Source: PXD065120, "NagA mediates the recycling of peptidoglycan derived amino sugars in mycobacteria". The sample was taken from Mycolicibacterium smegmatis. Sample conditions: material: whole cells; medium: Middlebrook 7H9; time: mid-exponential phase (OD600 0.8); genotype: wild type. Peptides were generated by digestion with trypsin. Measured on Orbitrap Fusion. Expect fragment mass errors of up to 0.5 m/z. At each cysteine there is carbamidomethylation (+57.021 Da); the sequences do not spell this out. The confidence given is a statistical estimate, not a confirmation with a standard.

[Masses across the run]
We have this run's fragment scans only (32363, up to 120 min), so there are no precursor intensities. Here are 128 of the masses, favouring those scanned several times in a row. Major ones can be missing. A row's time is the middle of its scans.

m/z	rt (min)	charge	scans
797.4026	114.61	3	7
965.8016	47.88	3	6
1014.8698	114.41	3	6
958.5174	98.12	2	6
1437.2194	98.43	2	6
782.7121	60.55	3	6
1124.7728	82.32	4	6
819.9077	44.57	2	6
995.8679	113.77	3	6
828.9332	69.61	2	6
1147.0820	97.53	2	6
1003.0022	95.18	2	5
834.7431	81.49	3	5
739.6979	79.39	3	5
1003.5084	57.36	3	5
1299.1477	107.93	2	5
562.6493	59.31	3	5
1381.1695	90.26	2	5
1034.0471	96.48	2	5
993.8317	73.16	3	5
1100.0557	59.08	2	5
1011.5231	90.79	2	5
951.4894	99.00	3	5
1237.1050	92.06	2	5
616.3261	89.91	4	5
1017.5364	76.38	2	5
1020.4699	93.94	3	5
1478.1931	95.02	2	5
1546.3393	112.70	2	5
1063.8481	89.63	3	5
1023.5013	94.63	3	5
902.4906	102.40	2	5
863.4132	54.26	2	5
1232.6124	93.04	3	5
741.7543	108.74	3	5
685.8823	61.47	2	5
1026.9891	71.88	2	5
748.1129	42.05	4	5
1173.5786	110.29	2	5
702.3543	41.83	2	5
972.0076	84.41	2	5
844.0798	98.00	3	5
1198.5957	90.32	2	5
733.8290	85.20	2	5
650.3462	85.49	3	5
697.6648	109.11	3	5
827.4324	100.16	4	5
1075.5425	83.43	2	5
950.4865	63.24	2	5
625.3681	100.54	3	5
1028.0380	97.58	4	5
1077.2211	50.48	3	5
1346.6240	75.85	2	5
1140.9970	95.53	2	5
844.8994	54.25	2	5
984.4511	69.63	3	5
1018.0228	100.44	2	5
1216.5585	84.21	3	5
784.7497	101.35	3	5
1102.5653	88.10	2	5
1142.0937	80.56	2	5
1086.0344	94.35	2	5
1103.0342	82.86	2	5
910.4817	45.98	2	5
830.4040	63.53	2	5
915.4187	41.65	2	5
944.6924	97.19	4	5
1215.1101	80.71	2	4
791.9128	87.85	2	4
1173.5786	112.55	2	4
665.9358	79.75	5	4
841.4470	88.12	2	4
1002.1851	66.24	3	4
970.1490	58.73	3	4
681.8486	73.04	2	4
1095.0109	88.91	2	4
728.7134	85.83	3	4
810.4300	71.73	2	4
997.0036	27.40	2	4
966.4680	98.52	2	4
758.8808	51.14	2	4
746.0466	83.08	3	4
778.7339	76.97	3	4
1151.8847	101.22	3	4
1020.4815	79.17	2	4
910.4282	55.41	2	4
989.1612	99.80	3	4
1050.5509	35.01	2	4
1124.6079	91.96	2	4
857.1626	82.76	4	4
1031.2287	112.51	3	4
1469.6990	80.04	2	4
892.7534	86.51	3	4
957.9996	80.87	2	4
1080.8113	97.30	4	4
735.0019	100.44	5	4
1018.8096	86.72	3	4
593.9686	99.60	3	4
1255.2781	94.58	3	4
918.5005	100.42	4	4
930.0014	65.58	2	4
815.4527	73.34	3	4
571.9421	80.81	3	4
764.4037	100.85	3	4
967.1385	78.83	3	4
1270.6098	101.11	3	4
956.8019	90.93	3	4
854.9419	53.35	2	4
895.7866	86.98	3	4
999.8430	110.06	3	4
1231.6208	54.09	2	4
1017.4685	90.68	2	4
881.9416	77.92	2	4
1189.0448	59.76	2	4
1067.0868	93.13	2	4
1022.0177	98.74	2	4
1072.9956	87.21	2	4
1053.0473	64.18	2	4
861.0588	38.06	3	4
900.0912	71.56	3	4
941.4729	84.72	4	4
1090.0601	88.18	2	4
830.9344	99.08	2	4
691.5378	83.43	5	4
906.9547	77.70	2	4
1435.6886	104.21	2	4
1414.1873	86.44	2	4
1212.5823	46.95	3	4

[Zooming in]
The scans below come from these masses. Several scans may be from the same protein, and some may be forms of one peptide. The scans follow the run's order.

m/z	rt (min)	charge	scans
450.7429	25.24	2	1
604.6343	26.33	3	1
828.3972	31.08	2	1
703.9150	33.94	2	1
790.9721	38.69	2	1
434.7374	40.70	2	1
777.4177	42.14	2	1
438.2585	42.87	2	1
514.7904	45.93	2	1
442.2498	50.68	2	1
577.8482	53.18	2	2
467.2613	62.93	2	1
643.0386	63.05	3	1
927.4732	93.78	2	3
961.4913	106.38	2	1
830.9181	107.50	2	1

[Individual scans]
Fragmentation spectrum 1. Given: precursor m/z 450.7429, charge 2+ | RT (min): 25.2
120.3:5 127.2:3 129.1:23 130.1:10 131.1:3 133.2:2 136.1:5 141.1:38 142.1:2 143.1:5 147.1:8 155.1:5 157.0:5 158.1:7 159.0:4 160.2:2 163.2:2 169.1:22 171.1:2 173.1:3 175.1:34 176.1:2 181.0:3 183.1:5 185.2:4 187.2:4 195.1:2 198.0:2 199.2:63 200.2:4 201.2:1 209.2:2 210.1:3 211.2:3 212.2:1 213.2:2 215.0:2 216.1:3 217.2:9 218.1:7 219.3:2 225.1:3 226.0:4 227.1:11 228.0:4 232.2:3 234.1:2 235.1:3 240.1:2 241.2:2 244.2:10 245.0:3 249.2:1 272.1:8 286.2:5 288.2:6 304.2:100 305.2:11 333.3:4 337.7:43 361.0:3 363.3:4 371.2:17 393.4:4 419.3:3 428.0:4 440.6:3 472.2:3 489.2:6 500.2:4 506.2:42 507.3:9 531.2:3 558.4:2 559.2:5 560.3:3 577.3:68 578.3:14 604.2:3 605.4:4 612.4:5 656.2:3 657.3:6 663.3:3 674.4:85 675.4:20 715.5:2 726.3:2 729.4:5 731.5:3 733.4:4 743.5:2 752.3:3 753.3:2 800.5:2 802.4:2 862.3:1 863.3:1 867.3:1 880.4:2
Peptide call: LLPASDER, 99%
Peak labels: y1-NH3 at 158.1, y1 at 175.1, a2 at 199.2, b2 at 227.1, y2-H2O at 286.2, y2 at 304.2, y6^2 at 337.7, y3 at 419.3, y4-NH3 at 489.2, y4 at 506.2, y4 isotope at 507.3, y5-H2O at 559.2, y5 at 577.3, y5 isotope at 578.3, y6-NH3 at 657.3, y6 at 674.4, y6 isotope at 675.4

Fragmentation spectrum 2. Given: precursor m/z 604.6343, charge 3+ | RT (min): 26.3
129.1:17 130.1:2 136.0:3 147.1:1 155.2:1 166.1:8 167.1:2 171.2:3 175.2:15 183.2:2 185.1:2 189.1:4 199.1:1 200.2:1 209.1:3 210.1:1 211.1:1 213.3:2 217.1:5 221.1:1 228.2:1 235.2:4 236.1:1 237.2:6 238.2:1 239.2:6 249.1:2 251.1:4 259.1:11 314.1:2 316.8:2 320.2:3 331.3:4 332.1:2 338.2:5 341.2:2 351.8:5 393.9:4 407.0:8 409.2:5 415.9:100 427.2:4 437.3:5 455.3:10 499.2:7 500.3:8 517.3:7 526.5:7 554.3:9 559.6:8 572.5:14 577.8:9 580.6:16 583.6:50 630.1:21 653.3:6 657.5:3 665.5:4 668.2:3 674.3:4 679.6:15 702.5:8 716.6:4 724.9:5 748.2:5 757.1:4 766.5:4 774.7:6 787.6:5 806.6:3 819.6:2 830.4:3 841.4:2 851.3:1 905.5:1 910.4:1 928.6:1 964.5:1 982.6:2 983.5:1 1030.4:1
Peptide call: SETHVVITDPTDGERR, 99%
Peak labels: y2^2 at 166.1, y1 at 175.2, a2 at 189.1, b2 at 217.1, y4^2 at 259.1, y2 at 331.3, y7^2 at 415.9, b4 at 455.3, y4 at 517.3, b5 at 554.3, y10^2 at 580.6, y11^2 at 630.1, b6 at 653.3, y12^2 at 679.6, b7 at 766.5, b15^2 at 819.6, y7 at 830.4, b9 at 982.6, b9 isotope at 983.5

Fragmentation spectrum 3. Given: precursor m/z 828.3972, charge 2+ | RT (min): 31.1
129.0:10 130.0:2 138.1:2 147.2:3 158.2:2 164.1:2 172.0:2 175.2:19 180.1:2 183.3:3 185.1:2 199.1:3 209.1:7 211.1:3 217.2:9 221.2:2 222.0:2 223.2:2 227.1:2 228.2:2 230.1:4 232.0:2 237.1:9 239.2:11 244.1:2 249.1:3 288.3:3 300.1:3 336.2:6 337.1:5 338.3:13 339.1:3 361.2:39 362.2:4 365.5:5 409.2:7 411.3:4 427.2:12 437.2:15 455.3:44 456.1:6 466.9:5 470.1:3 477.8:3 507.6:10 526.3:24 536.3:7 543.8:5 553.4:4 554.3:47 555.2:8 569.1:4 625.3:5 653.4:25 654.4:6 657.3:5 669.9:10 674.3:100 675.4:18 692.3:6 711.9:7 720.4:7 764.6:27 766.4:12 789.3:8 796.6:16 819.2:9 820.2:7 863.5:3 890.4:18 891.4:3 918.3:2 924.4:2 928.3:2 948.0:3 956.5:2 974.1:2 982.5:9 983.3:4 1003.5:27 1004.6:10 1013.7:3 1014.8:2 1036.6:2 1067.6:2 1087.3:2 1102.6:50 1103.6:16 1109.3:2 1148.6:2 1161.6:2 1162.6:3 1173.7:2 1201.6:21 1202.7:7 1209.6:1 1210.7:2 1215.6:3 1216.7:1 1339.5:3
Relative to scan 2, this peptide measures about 156.10 Da lighter. The peaks in common include scan 2's b2, b4, b5, b6, b7, b9 and y1. Shifted by that mass: scan 2's y4 to 361.2 (y3 here), y7 to 674.3 (y6 here).
Peptide call: SETHVVITDPTDGER, 99%
Peak labels: y1 at 175.2, b2-H2O at 199.1, b2 at 217.2, b3-H2O at 300.1, y3 at 361.2, y3 isotope at 362.2, a4 at 427.2, b4-H2O at 437.2, b4 at 455.3, b4 isotope at 456.1, a5 at 526.3, b5-H2O at 536.3, b5 at 554.3, b5 isotope at 555.2, a6 at 625.3, b6 at 653.4, b6 isotope at 654.4, y6-NH3 at 657.3, y12^2 at 669.9, y6 at 674.3, y6 isotope at 675.4, y13^2 at 720.4, b7 at 766.4, y7 at 789.3, p-H2O^2 at 819.2, y8 at 890.4, y8 isotope at 891.4, b9 at 982.5, b9 isotope at 983.3, y9 at 1003.5, y9 isotope at 1004.6, y10 at 1102.6, y10 isotope at 1103.6, b11-H2O at 1162.6, y11 at 1201.6, y11 isotope at 1202.7

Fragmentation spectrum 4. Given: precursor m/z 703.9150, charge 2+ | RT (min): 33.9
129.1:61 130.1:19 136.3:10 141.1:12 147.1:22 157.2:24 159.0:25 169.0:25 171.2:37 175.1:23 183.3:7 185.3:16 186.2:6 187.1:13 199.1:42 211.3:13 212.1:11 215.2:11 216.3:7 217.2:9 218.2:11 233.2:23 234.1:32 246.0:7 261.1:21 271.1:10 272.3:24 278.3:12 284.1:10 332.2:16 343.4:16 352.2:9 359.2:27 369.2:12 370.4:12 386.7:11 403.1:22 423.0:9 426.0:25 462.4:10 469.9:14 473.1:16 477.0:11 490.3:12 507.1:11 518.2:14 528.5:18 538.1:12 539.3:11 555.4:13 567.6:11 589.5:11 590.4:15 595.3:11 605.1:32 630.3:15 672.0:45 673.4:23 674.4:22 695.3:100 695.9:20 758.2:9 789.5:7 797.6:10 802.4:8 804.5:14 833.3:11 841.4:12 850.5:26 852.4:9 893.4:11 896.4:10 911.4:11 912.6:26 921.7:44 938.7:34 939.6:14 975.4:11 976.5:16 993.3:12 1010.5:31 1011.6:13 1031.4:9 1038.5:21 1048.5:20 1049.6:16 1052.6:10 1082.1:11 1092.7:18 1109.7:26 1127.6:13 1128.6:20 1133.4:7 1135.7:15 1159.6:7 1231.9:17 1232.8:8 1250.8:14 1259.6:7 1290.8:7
Peptide call: VVVGNPATQLRPR, 99%
Peak labels: a2 at 171.2, y1 at 175.1, b2 at 199.1, y2 at 272.3, y8^2 at 469.9, y10^2 at 555.4, y11^2 at 605.1, p-H2O^2 at 695.3, y8 at 938.7, y8 isotope at 939.6, y9 at 1052.6, y10-NH3 at 1092.7, y10 at 1109.7, b11 at 1135.7, y12-NH3 at 1290.8

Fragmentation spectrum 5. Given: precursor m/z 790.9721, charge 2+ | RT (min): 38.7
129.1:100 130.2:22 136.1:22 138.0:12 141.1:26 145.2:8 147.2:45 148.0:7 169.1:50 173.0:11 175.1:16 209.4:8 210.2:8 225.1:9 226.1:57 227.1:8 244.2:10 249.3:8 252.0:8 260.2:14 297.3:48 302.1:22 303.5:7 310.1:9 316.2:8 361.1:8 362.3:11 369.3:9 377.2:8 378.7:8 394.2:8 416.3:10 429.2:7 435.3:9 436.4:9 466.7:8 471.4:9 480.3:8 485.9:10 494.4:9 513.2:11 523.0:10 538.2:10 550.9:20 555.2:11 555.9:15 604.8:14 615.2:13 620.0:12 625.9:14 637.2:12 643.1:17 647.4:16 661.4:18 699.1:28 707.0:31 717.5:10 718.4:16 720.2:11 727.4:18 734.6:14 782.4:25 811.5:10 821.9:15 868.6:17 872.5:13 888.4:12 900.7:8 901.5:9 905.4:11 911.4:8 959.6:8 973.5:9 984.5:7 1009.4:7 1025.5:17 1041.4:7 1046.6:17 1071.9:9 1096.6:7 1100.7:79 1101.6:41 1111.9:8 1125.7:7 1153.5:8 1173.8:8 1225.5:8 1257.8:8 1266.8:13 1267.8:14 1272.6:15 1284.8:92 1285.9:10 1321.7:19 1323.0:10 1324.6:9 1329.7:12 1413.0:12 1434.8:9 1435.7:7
Peptide call: APKPSTIRDELLIK, 99%
Peak labels: y1-H2O at 129.1, a2 at 141.1, y1 at 147.2, b2 at 169.1, y2 at 260.2, b3 at 297.3, b4-NH3 at 377.2, b4 at 394.2, y9^2 at 550.9, y11^2 at 643.1, y12^2 at 707.0, y9 at 1100.7, y9 isotope at 1101.6, y11-H2O at 1266.8, y11-NH3 at 1267.8, y11 at 1284.8, y11 isotope at 1285.9, b12 at 1321.7, y12 at 1413.0, b13 at 1434.8, b13 isotope at 1435.7

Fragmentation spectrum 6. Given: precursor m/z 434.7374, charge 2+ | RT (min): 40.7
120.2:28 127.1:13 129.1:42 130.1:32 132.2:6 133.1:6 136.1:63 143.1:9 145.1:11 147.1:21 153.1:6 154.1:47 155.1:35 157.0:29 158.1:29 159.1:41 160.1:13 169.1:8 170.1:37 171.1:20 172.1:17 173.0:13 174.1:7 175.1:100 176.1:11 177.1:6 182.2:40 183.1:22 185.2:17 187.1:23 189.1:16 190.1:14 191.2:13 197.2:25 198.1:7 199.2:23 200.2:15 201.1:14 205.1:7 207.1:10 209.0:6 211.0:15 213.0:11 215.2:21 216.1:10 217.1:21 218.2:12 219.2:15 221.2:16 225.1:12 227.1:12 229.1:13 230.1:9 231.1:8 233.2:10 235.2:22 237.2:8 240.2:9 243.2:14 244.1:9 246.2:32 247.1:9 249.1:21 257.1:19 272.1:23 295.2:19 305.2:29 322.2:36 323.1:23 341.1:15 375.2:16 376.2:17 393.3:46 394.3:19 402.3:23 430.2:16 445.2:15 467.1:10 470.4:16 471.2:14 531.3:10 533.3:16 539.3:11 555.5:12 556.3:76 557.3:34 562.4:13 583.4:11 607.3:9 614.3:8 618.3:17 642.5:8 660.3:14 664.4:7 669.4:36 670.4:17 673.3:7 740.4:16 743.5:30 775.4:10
Peptide call: QAIYAFR, 99%
Peak labels: imm. Y at 136.1, y1 at 175.1, b2-H2O at 182.2, b2 at 200.2, b3-H2O at 295.2, y2-NH3 at 305.2, y2 at 322.2, y3-H2O at 375.2, y3-NH3 at 376.2, y3 at 393.3, y4-NH3 at 539.3, y4 at 556.3, y4 isotope at 557.3, y5 at 669.4, y5 isotope at 670.4, y6 at 740.4

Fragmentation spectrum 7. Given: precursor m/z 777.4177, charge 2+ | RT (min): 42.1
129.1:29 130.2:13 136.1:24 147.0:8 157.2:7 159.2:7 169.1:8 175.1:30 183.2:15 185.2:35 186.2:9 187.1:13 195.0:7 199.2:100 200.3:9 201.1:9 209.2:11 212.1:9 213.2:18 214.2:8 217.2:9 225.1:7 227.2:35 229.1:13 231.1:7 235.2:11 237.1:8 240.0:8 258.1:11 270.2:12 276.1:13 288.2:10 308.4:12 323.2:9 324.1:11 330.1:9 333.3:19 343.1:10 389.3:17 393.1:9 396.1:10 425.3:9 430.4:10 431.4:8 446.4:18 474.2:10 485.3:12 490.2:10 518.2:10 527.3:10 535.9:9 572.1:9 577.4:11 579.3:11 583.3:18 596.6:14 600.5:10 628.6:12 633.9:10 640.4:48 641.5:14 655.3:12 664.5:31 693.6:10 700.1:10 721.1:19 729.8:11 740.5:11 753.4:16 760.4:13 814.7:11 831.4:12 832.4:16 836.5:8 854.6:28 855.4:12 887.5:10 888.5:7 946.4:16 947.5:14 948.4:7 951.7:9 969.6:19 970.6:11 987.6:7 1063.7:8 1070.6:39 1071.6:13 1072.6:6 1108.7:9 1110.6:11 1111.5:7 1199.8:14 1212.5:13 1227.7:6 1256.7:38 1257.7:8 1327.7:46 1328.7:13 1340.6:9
Peptide call: LIAGETDTIGHLSAR, 99%
Peak labels: y1-H2O at 157.2, y1 at 175.1, a2 at 199.2, b2-H2O at 209.2, b2 at 227.2, y3 at 333.3, y4 at 446.4, y9^2 at 485.3, y10^2 at 535.9, y5 at 583.3, y11^2 at 600.5, y6 at 640.4, y6 isotope at 641.5, y13^2 at 664.5, y14^2 at 721.1, y7 at 753.4, y8-H2O at 836.5, y8 at 854.6, y8 isotope at 855.4, y9 at 969.6, y9 isotope at 970.6, y10 at 1070.6, y10 isotope at 1071.6, b11 at 1108.7, y11 at 1199.8, y12 at 1256.7, y12 isotope at 1257.7, y13 at 1327.7, y13 isotope at 1328.7

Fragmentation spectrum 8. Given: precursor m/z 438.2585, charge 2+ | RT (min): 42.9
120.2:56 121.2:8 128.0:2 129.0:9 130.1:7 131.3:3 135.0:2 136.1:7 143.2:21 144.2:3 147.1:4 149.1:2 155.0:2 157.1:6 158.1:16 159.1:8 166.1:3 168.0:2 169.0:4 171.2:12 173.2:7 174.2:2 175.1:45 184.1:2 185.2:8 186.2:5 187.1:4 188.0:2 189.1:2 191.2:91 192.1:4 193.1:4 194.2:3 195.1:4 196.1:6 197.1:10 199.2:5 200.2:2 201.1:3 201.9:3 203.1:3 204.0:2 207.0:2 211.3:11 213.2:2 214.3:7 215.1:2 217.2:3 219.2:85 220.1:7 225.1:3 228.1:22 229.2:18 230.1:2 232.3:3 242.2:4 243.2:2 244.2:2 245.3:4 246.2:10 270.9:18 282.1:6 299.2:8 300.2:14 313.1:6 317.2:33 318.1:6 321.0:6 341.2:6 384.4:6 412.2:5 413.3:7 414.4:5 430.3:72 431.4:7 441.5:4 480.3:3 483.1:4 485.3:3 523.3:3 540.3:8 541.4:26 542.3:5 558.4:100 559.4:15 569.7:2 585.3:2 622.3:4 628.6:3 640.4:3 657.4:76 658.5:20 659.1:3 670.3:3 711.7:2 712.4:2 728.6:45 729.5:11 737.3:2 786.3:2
Peptide call: FAVQLAAR, 99%
Peak labels: y1-H2O at 157.1, y1-NH3 at 158.1, y1 at 175.1, a2 at 191.2, b2-H2O at 201.1, b2 at 219.2, y2-H2O at 228.1, y2 at 246.2, y3-H2O at 299.2, b3-H2O or y3-NH3 at 300.2, y3 at 317.2, y4-NH3 at 413.3, y4 at 430.3, y4 isotope at 431.4, y5-H2O at 540.3, b5-H2O or y5-NH3 at 541.4, y5 at 558.4, b5 at 559.4, y6-NH3 at 640.4, y6 at 657.4, y6 isotope at 658.5, y7 at 728.6, y7 isotope at 729.5

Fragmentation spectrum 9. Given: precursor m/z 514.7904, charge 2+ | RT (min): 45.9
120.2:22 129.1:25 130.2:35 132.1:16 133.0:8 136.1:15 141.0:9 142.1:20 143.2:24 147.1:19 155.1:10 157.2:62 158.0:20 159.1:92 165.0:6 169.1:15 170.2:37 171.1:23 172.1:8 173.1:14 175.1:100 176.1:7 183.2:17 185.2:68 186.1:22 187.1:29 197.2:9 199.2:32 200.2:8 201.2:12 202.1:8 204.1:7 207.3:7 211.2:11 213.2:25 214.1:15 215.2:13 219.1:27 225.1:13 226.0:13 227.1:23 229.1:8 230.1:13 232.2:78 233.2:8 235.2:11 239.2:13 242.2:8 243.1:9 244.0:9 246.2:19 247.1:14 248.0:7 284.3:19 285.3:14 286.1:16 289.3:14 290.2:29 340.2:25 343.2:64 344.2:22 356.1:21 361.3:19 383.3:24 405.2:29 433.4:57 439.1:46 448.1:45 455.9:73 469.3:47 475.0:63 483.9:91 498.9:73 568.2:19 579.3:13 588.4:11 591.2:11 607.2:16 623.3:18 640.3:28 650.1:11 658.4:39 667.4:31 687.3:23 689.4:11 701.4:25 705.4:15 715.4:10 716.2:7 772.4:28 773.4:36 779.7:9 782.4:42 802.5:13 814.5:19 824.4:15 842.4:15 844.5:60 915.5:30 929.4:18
Peptide call: LAADGLIEAR, 90%
Peak labels: a2 at 157.2, y1 at 175.1, b2 at 185.2, y2-NH3 at 229.1, y2 at 246.2, a4 at 343.2, y6 at 658.4, y7 at 773.4, y8 at 844.5, y9 at 915.5

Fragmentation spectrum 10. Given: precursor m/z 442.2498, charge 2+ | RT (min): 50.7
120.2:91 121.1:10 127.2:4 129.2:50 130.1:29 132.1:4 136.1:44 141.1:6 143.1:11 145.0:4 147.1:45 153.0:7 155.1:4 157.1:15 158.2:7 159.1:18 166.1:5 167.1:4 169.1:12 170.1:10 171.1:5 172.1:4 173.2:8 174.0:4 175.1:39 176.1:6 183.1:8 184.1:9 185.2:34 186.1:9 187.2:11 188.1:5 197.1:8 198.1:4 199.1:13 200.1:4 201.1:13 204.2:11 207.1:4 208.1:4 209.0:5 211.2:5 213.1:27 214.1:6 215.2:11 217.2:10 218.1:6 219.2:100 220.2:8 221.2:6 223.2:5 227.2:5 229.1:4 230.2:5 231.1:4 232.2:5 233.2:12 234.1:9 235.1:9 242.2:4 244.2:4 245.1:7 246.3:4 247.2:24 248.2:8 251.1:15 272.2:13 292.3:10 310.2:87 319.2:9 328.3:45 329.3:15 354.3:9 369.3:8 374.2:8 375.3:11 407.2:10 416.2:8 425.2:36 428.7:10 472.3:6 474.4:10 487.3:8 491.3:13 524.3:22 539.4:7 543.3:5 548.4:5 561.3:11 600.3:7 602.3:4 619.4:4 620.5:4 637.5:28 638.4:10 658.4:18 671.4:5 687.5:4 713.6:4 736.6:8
Peptide call: FVIVDYK, 99%
Peak labels: y1-H2O at 129.2, imm. Y at 136.1, y1 at 147.1, a2 at 219.2, b2-H2O at 229.1, b2 at 247.2, y2 at 310.2, y3-H2O at 407.2, y3 at 425.2, y4 at 524.3, y5-H2O at 619.4, y5 at 637.5, y5 isotope at 638.4, y6 at 736.6

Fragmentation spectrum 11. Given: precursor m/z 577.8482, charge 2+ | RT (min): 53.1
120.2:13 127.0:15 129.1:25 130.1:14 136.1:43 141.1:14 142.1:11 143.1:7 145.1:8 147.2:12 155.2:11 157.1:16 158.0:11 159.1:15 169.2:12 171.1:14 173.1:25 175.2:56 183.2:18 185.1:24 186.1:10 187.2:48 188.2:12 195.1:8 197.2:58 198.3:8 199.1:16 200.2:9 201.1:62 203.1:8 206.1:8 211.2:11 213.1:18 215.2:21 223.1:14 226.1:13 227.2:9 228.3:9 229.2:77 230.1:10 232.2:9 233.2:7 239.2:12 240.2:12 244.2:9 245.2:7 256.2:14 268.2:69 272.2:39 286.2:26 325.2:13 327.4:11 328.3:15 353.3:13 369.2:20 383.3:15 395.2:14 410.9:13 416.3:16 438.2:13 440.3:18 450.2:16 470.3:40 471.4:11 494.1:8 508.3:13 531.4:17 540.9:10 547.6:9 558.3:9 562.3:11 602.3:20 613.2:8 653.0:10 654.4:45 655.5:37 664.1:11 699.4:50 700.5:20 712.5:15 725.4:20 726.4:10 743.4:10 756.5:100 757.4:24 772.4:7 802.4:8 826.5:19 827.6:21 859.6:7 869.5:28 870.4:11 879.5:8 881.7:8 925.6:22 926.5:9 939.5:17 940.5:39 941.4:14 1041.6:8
Peptide call: LTALGPAATLAR, 99%
Peak labels: y1-H2O at 157.1, y1 at 175.2, a2 at 187.2, b2-H2O at 197.2, b2 at 215.2, y2-NH3 at 229.2, b3-H2O at 268.2, b3 at 286.2, b5-H2O at 438.2, y5 at 531.4, y6 at 602.3, y7 at 699.4, y7 isotope at 700.5, y8 at 756.5, y8 isotope at 757.4, y9 at 869.5, y9 isotope at 870.4, y10 at 940.5, y10 isotope at 941.4, y11 at 1041.6

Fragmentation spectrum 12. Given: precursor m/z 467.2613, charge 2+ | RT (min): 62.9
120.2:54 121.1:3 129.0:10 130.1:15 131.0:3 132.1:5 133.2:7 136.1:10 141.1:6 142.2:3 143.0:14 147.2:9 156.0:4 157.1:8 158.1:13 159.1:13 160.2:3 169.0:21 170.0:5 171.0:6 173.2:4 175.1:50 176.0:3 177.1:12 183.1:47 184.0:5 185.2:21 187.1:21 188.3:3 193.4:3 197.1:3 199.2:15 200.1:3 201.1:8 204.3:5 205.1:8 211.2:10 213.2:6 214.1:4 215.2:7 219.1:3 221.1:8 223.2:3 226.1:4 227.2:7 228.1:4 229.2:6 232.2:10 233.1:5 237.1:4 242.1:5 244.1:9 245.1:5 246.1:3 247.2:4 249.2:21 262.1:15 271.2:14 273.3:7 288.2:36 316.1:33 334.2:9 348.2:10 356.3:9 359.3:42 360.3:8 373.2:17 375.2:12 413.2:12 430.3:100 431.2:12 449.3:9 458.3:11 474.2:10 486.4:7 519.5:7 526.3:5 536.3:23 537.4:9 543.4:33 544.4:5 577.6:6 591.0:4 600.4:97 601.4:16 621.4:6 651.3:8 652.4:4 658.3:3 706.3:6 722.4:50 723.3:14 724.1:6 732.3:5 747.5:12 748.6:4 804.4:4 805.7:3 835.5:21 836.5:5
Peptide call: EGFGLAALR, 99%
Peak labels: imm. F at 120.2, y1-H2O at 157.1, y1-NH3 at 158.1, b2-H2O at 169.0, y1 at 175.1, b2 at 187.1, y2-NH3 at 271.2, y2 at 288.2, b3-H2O at 316.1, b3 at 334.2, y3 at 359.3, y3 isotope at 360.3, b4-H2O at 373.2, y4 at 430.3, y4 isotope at 431.2, p-H2O^2 at 458.3, y5 at 543.4, y5 isotope at 544.4, y6 at 600.4, y6 isotope at 601.4, y7 at 747.5, y7 isotope at 748.6, y8 at 804.4

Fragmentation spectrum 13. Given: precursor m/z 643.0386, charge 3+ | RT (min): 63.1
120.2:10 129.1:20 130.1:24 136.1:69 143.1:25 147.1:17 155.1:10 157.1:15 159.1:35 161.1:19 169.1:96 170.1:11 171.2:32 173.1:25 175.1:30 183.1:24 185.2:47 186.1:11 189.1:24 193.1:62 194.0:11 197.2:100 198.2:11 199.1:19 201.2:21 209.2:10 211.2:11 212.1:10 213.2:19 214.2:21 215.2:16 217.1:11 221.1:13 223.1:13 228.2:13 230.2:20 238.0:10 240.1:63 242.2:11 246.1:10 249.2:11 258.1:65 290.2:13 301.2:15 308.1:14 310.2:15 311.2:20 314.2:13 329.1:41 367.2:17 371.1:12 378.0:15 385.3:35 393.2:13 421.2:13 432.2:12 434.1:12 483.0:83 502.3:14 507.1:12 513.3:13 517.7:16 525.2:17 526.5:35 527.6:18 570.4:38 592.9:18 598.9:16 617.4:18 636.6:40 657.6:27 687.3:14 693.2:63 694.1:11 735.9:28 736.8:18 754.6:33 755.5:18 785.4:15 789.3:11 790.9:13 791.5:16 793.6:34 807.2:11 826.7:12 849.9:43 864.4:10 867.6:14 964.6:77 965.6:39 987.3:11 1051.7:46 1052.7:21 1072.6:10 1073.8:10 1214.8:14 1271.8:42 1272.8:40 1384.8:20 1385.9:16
Peptide call: STSAPVIGYSPIIAGKPLR, 99%
Peak labels: imm. Y at 136.1, a2 at 161.1, y1 at 175.1, b2 at 189.1, y3^2 at 193.1, b3-H2O at 258.1, b4-H2O at 329.1, y3-H2O at 367.2, y7^2 at 378.0, y3 at 385.3, y9^2 at 483.0, y4 at 513.3, b6-H2O at 525.2, y10^2 at 526.5, y5 at 570.4, y12^2 at 636.6, y13^2 at 693.2, y7 at 754.6, y7 isotope at 755.5, y15^2 at 790.9, y16^2 at 826.7, y8 at 867.6, y9 at 964.6, y9 isotope at 965.6, y10 at 1051.7, y10 isotope at 1052.7, y11 at 1214.8, y12 at 1271.8, y12 isotope at 1272.8, y13 at 1384.8, y13 isotope at 1385.9

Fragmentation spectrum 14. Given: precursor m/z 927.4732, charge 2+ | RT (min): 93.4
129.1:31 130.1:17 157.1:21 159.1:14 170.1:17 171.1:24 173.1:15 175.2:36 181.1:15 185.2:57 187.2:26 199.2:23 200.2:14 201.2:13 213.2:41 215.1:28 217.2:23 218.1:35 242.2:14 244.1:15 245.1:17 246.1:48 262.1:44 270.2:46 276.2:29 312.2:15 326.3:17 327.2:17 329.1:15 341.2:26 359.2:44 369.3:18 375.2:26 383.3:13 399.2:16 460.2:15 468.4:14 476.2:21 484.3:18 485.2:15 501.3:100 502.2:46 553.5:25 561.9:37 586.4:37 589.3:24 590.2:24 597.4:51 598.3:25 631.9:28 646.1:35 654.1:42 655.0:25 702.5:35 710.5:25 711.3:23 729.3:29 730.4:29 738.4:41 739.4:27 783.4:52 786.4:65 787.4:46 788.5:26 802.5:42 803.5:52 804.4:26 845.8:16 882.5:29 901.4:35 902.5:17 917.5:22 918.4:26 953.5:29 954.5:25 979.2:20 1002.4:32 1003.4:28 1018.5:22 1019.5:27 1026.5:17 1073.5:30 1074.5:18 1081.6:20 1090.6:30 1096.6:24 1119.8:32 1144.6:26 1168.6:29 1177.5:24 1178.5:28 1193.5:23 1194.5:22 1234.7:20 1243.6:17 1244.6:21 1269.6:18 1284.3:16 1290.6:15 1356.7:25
Peptide call: VIGVESTSQAVGEFFGAR, 99%
Peak labels: y1-H2O at 157.1, y1 at 175.2, a2 at 185.2, b2 at 213.2, a3 at 242.2, y2 at 246.1, b3 at 270.2, a4 at 341.2, b4 at 369.3, y5 at 597.4, y5 isotope at 598.3, y7 at 783.4, y8 at 882.5, b9 at 901.4, b9 isotope at 902.5, p-H2O^2 at 918.4, y9 at 953.5, y10 at 1081.6, y11 at 1168.6, y12 at 1269.6, y13 at 1356.7

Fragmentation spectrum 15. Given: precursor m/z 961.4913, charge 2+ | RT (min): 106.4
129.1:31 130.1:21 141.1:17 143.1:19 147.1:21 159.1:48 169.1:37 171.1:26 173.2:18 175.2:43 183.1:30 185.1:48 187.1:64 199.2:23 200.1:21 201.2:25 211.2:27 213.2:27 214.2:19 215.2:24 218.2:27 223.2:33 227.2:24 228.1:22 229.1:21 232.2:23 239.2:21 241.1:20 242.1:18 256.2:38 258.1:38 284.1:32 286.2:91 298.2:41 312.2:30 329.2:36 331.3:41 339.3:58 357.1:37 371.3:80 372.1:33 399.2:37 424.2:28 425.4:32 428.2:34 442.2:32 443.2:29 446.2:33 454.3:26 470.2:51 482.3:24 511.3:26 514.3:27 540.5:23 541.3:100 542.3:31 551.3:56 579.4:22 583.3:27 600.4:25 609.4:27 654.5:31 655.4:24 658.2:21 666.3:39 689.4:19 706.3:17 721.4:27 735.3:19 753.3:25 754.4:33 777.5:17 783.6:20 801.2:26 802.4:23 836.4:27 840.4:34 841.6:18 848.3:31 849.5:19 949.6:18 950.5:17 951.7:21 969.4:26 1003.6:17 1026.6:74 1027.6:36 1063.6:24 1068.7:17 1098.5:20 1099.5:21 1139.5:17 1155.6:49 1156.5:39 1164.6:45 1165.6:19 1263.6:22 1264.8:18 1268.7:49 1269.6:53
Peptide call: DAVLAALLEGESSGYDLAK, 99%
Peak labels: y1-H2O at 129.1, y1 at 147.1, a2 at 159.1, b2-H2O at 169.1, b2 at 187.1, y2-NH3 at 201.2, y2 at 218.2, a3 at 258.1, b3 at 286.2, y3 at 331.3, a4 at 371.3, b4 at 399.2, y4 at 446.2, b5 at 470.2, b6 at 541.3, b6 isotope at 542.3, y5 at 609.4, b7 at 654.5, y6 at 666.3, y7 at 753.3, y8 at 840.4, y8 isotope at 841.6, y9 at 969.4, y10 at 1026.6, y10 isotope at 1027.6, y11 at 1155.6, y11 isotope at 1156.5, y12 at 1268.7

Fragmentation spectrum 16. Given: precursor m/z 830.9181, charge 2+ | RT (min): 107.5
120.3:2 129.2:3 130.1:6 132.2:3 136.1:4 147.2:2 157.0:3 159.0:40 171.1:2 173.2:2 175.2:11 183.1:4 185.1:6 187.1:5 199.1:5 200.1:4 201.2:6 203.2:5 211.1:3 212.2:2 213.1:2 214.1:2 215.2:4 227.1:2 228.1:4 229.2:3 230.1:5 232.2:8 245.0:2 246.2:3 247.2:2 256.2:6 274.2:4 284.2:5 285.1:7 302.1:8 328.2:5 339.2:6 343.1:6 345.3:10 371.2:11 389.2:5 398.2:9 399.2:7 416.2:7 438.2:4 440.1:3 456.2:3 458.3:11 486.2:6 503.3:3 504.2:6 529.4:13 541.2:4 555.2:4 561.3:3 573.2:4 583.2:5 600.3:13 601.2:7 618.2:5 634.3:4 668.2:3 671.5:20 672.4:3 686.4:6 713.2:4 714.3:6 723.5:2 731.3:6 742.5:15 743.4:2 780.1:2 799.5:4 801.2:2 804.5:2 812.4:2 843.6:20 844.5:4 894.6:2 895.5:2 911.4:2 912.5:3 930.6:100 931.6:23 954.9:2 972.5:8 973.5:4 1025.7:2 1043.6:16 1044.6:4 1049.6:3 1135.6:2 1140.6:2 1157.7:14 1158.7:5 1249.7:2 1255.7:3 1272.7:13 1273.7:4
Peptide call: DSWDNISTAAAALLGR, 99%
Peak labels: imm. W at 159.0, y1 or a2 at 175.2, b2-H2O at 185.1, b2 at 203.2, y2-NH3 at 215.2, y2 at 232.2, y3 at 345.3, b3-H2O at 371.2, b3 at 389.2, y4 at 458.3, b4-H2O at 486.2, b4 at 504.2, y5 at 529.4, y6 or b5-H2O at 600.3, b5 at 618.2, y7 at 671.5, y7 isotope at 672.4, b6-NH3 at 714.3, b6 at 731.3, y8 at 742.5, y8 isotope at 743.4, y9 at 843.6, y9 isotope at 844.5, y10-H2O at 912.5, y10 at 930.6, y10 isotope at 931.6, b9-H2O at 972.5, y11-H2O at 1025.7, y11 at 1043.6, y12 at 1157.7, y12 isotope at 1158.7, y13-NH3 at 1255.7, y13 at 1272.7, y13 isotope at 1273.7

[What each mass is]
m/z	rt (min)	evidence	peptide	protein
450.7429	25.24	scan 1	LLPASDER	fbiA
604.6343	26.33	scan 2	SETHVVITDPTDGERR	fbiA
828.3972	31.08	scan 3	SETHVVITDPTDGER	fbiA
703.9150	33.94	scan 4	VVVGNPATQLRPR	recB
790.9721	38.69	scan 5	APKPSTIRDELLIK	PadR-like family transcriptional regulator (I7FVB3)
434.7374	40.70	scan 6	QAIYAFR	recB
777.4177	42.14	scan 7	LIAGETDTIGHLSAR	xseA
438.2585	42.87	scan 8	FAVQLAAR	Putative oxydoreductase (A4ZHT4)
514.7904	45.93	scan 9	LAADGLIEAR	PadR-like family transcriptional regulator (I7FVB3)
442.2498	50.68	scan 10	FVIVDYK	recB
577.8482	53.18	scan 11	LTALGPAATLAR	xseA
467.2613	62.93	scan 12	EGFGLAALR	recB
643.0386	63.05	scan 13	STSAPVIGYSPIIAGKPLR	fbiA
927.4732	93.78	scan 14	VIGVESTSQAVGEFFGAR	fbiA
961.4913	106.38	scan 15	DAVLAALLEGESSGYDLAK	PadR-like family transcriptional regulator (I7FVB3)
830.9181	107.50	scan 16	DSWDNISTAAAALLGR	Putative oxydoreductase (A4ZHT4)

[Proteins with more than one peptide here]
- Scans 1, 2, 3, 13 and 14: 5 peptides of Phosphoenolpyruvate transferase (fbiA, A0QTG2). These scans cover residues 138-161, 231-249 and 258-275 of its 327 residues.
- Scans 4, 6, 10 and 12: 4 peptides of RecBCD enzyme subunit RecB (recB, A0QS29). These scans cover residues 181-193, 290-296, 562-570 and 971-977 of its 1083 residues.
- Scans 5, 9 and 15: 3 peptides of PadR-like family transcriptional regulator (MSMEI_6427, I7FVB3). These scans cover residues 5-23, 47-56 and 86-99 of its 198 residues.
- Scans 7 and 11: 2 peptides of Exodeoxyribonuclease 7 large subunit (xseA, I7FRU4). These scans cover residues 337-363 of its 417 residues.
- Scans 8 and 16: 2 peptides of Putative oxydoreductase (MSMEG4539, A4ZHT4). These scans cover residues 149-156 and 278-293 of its 304 residues.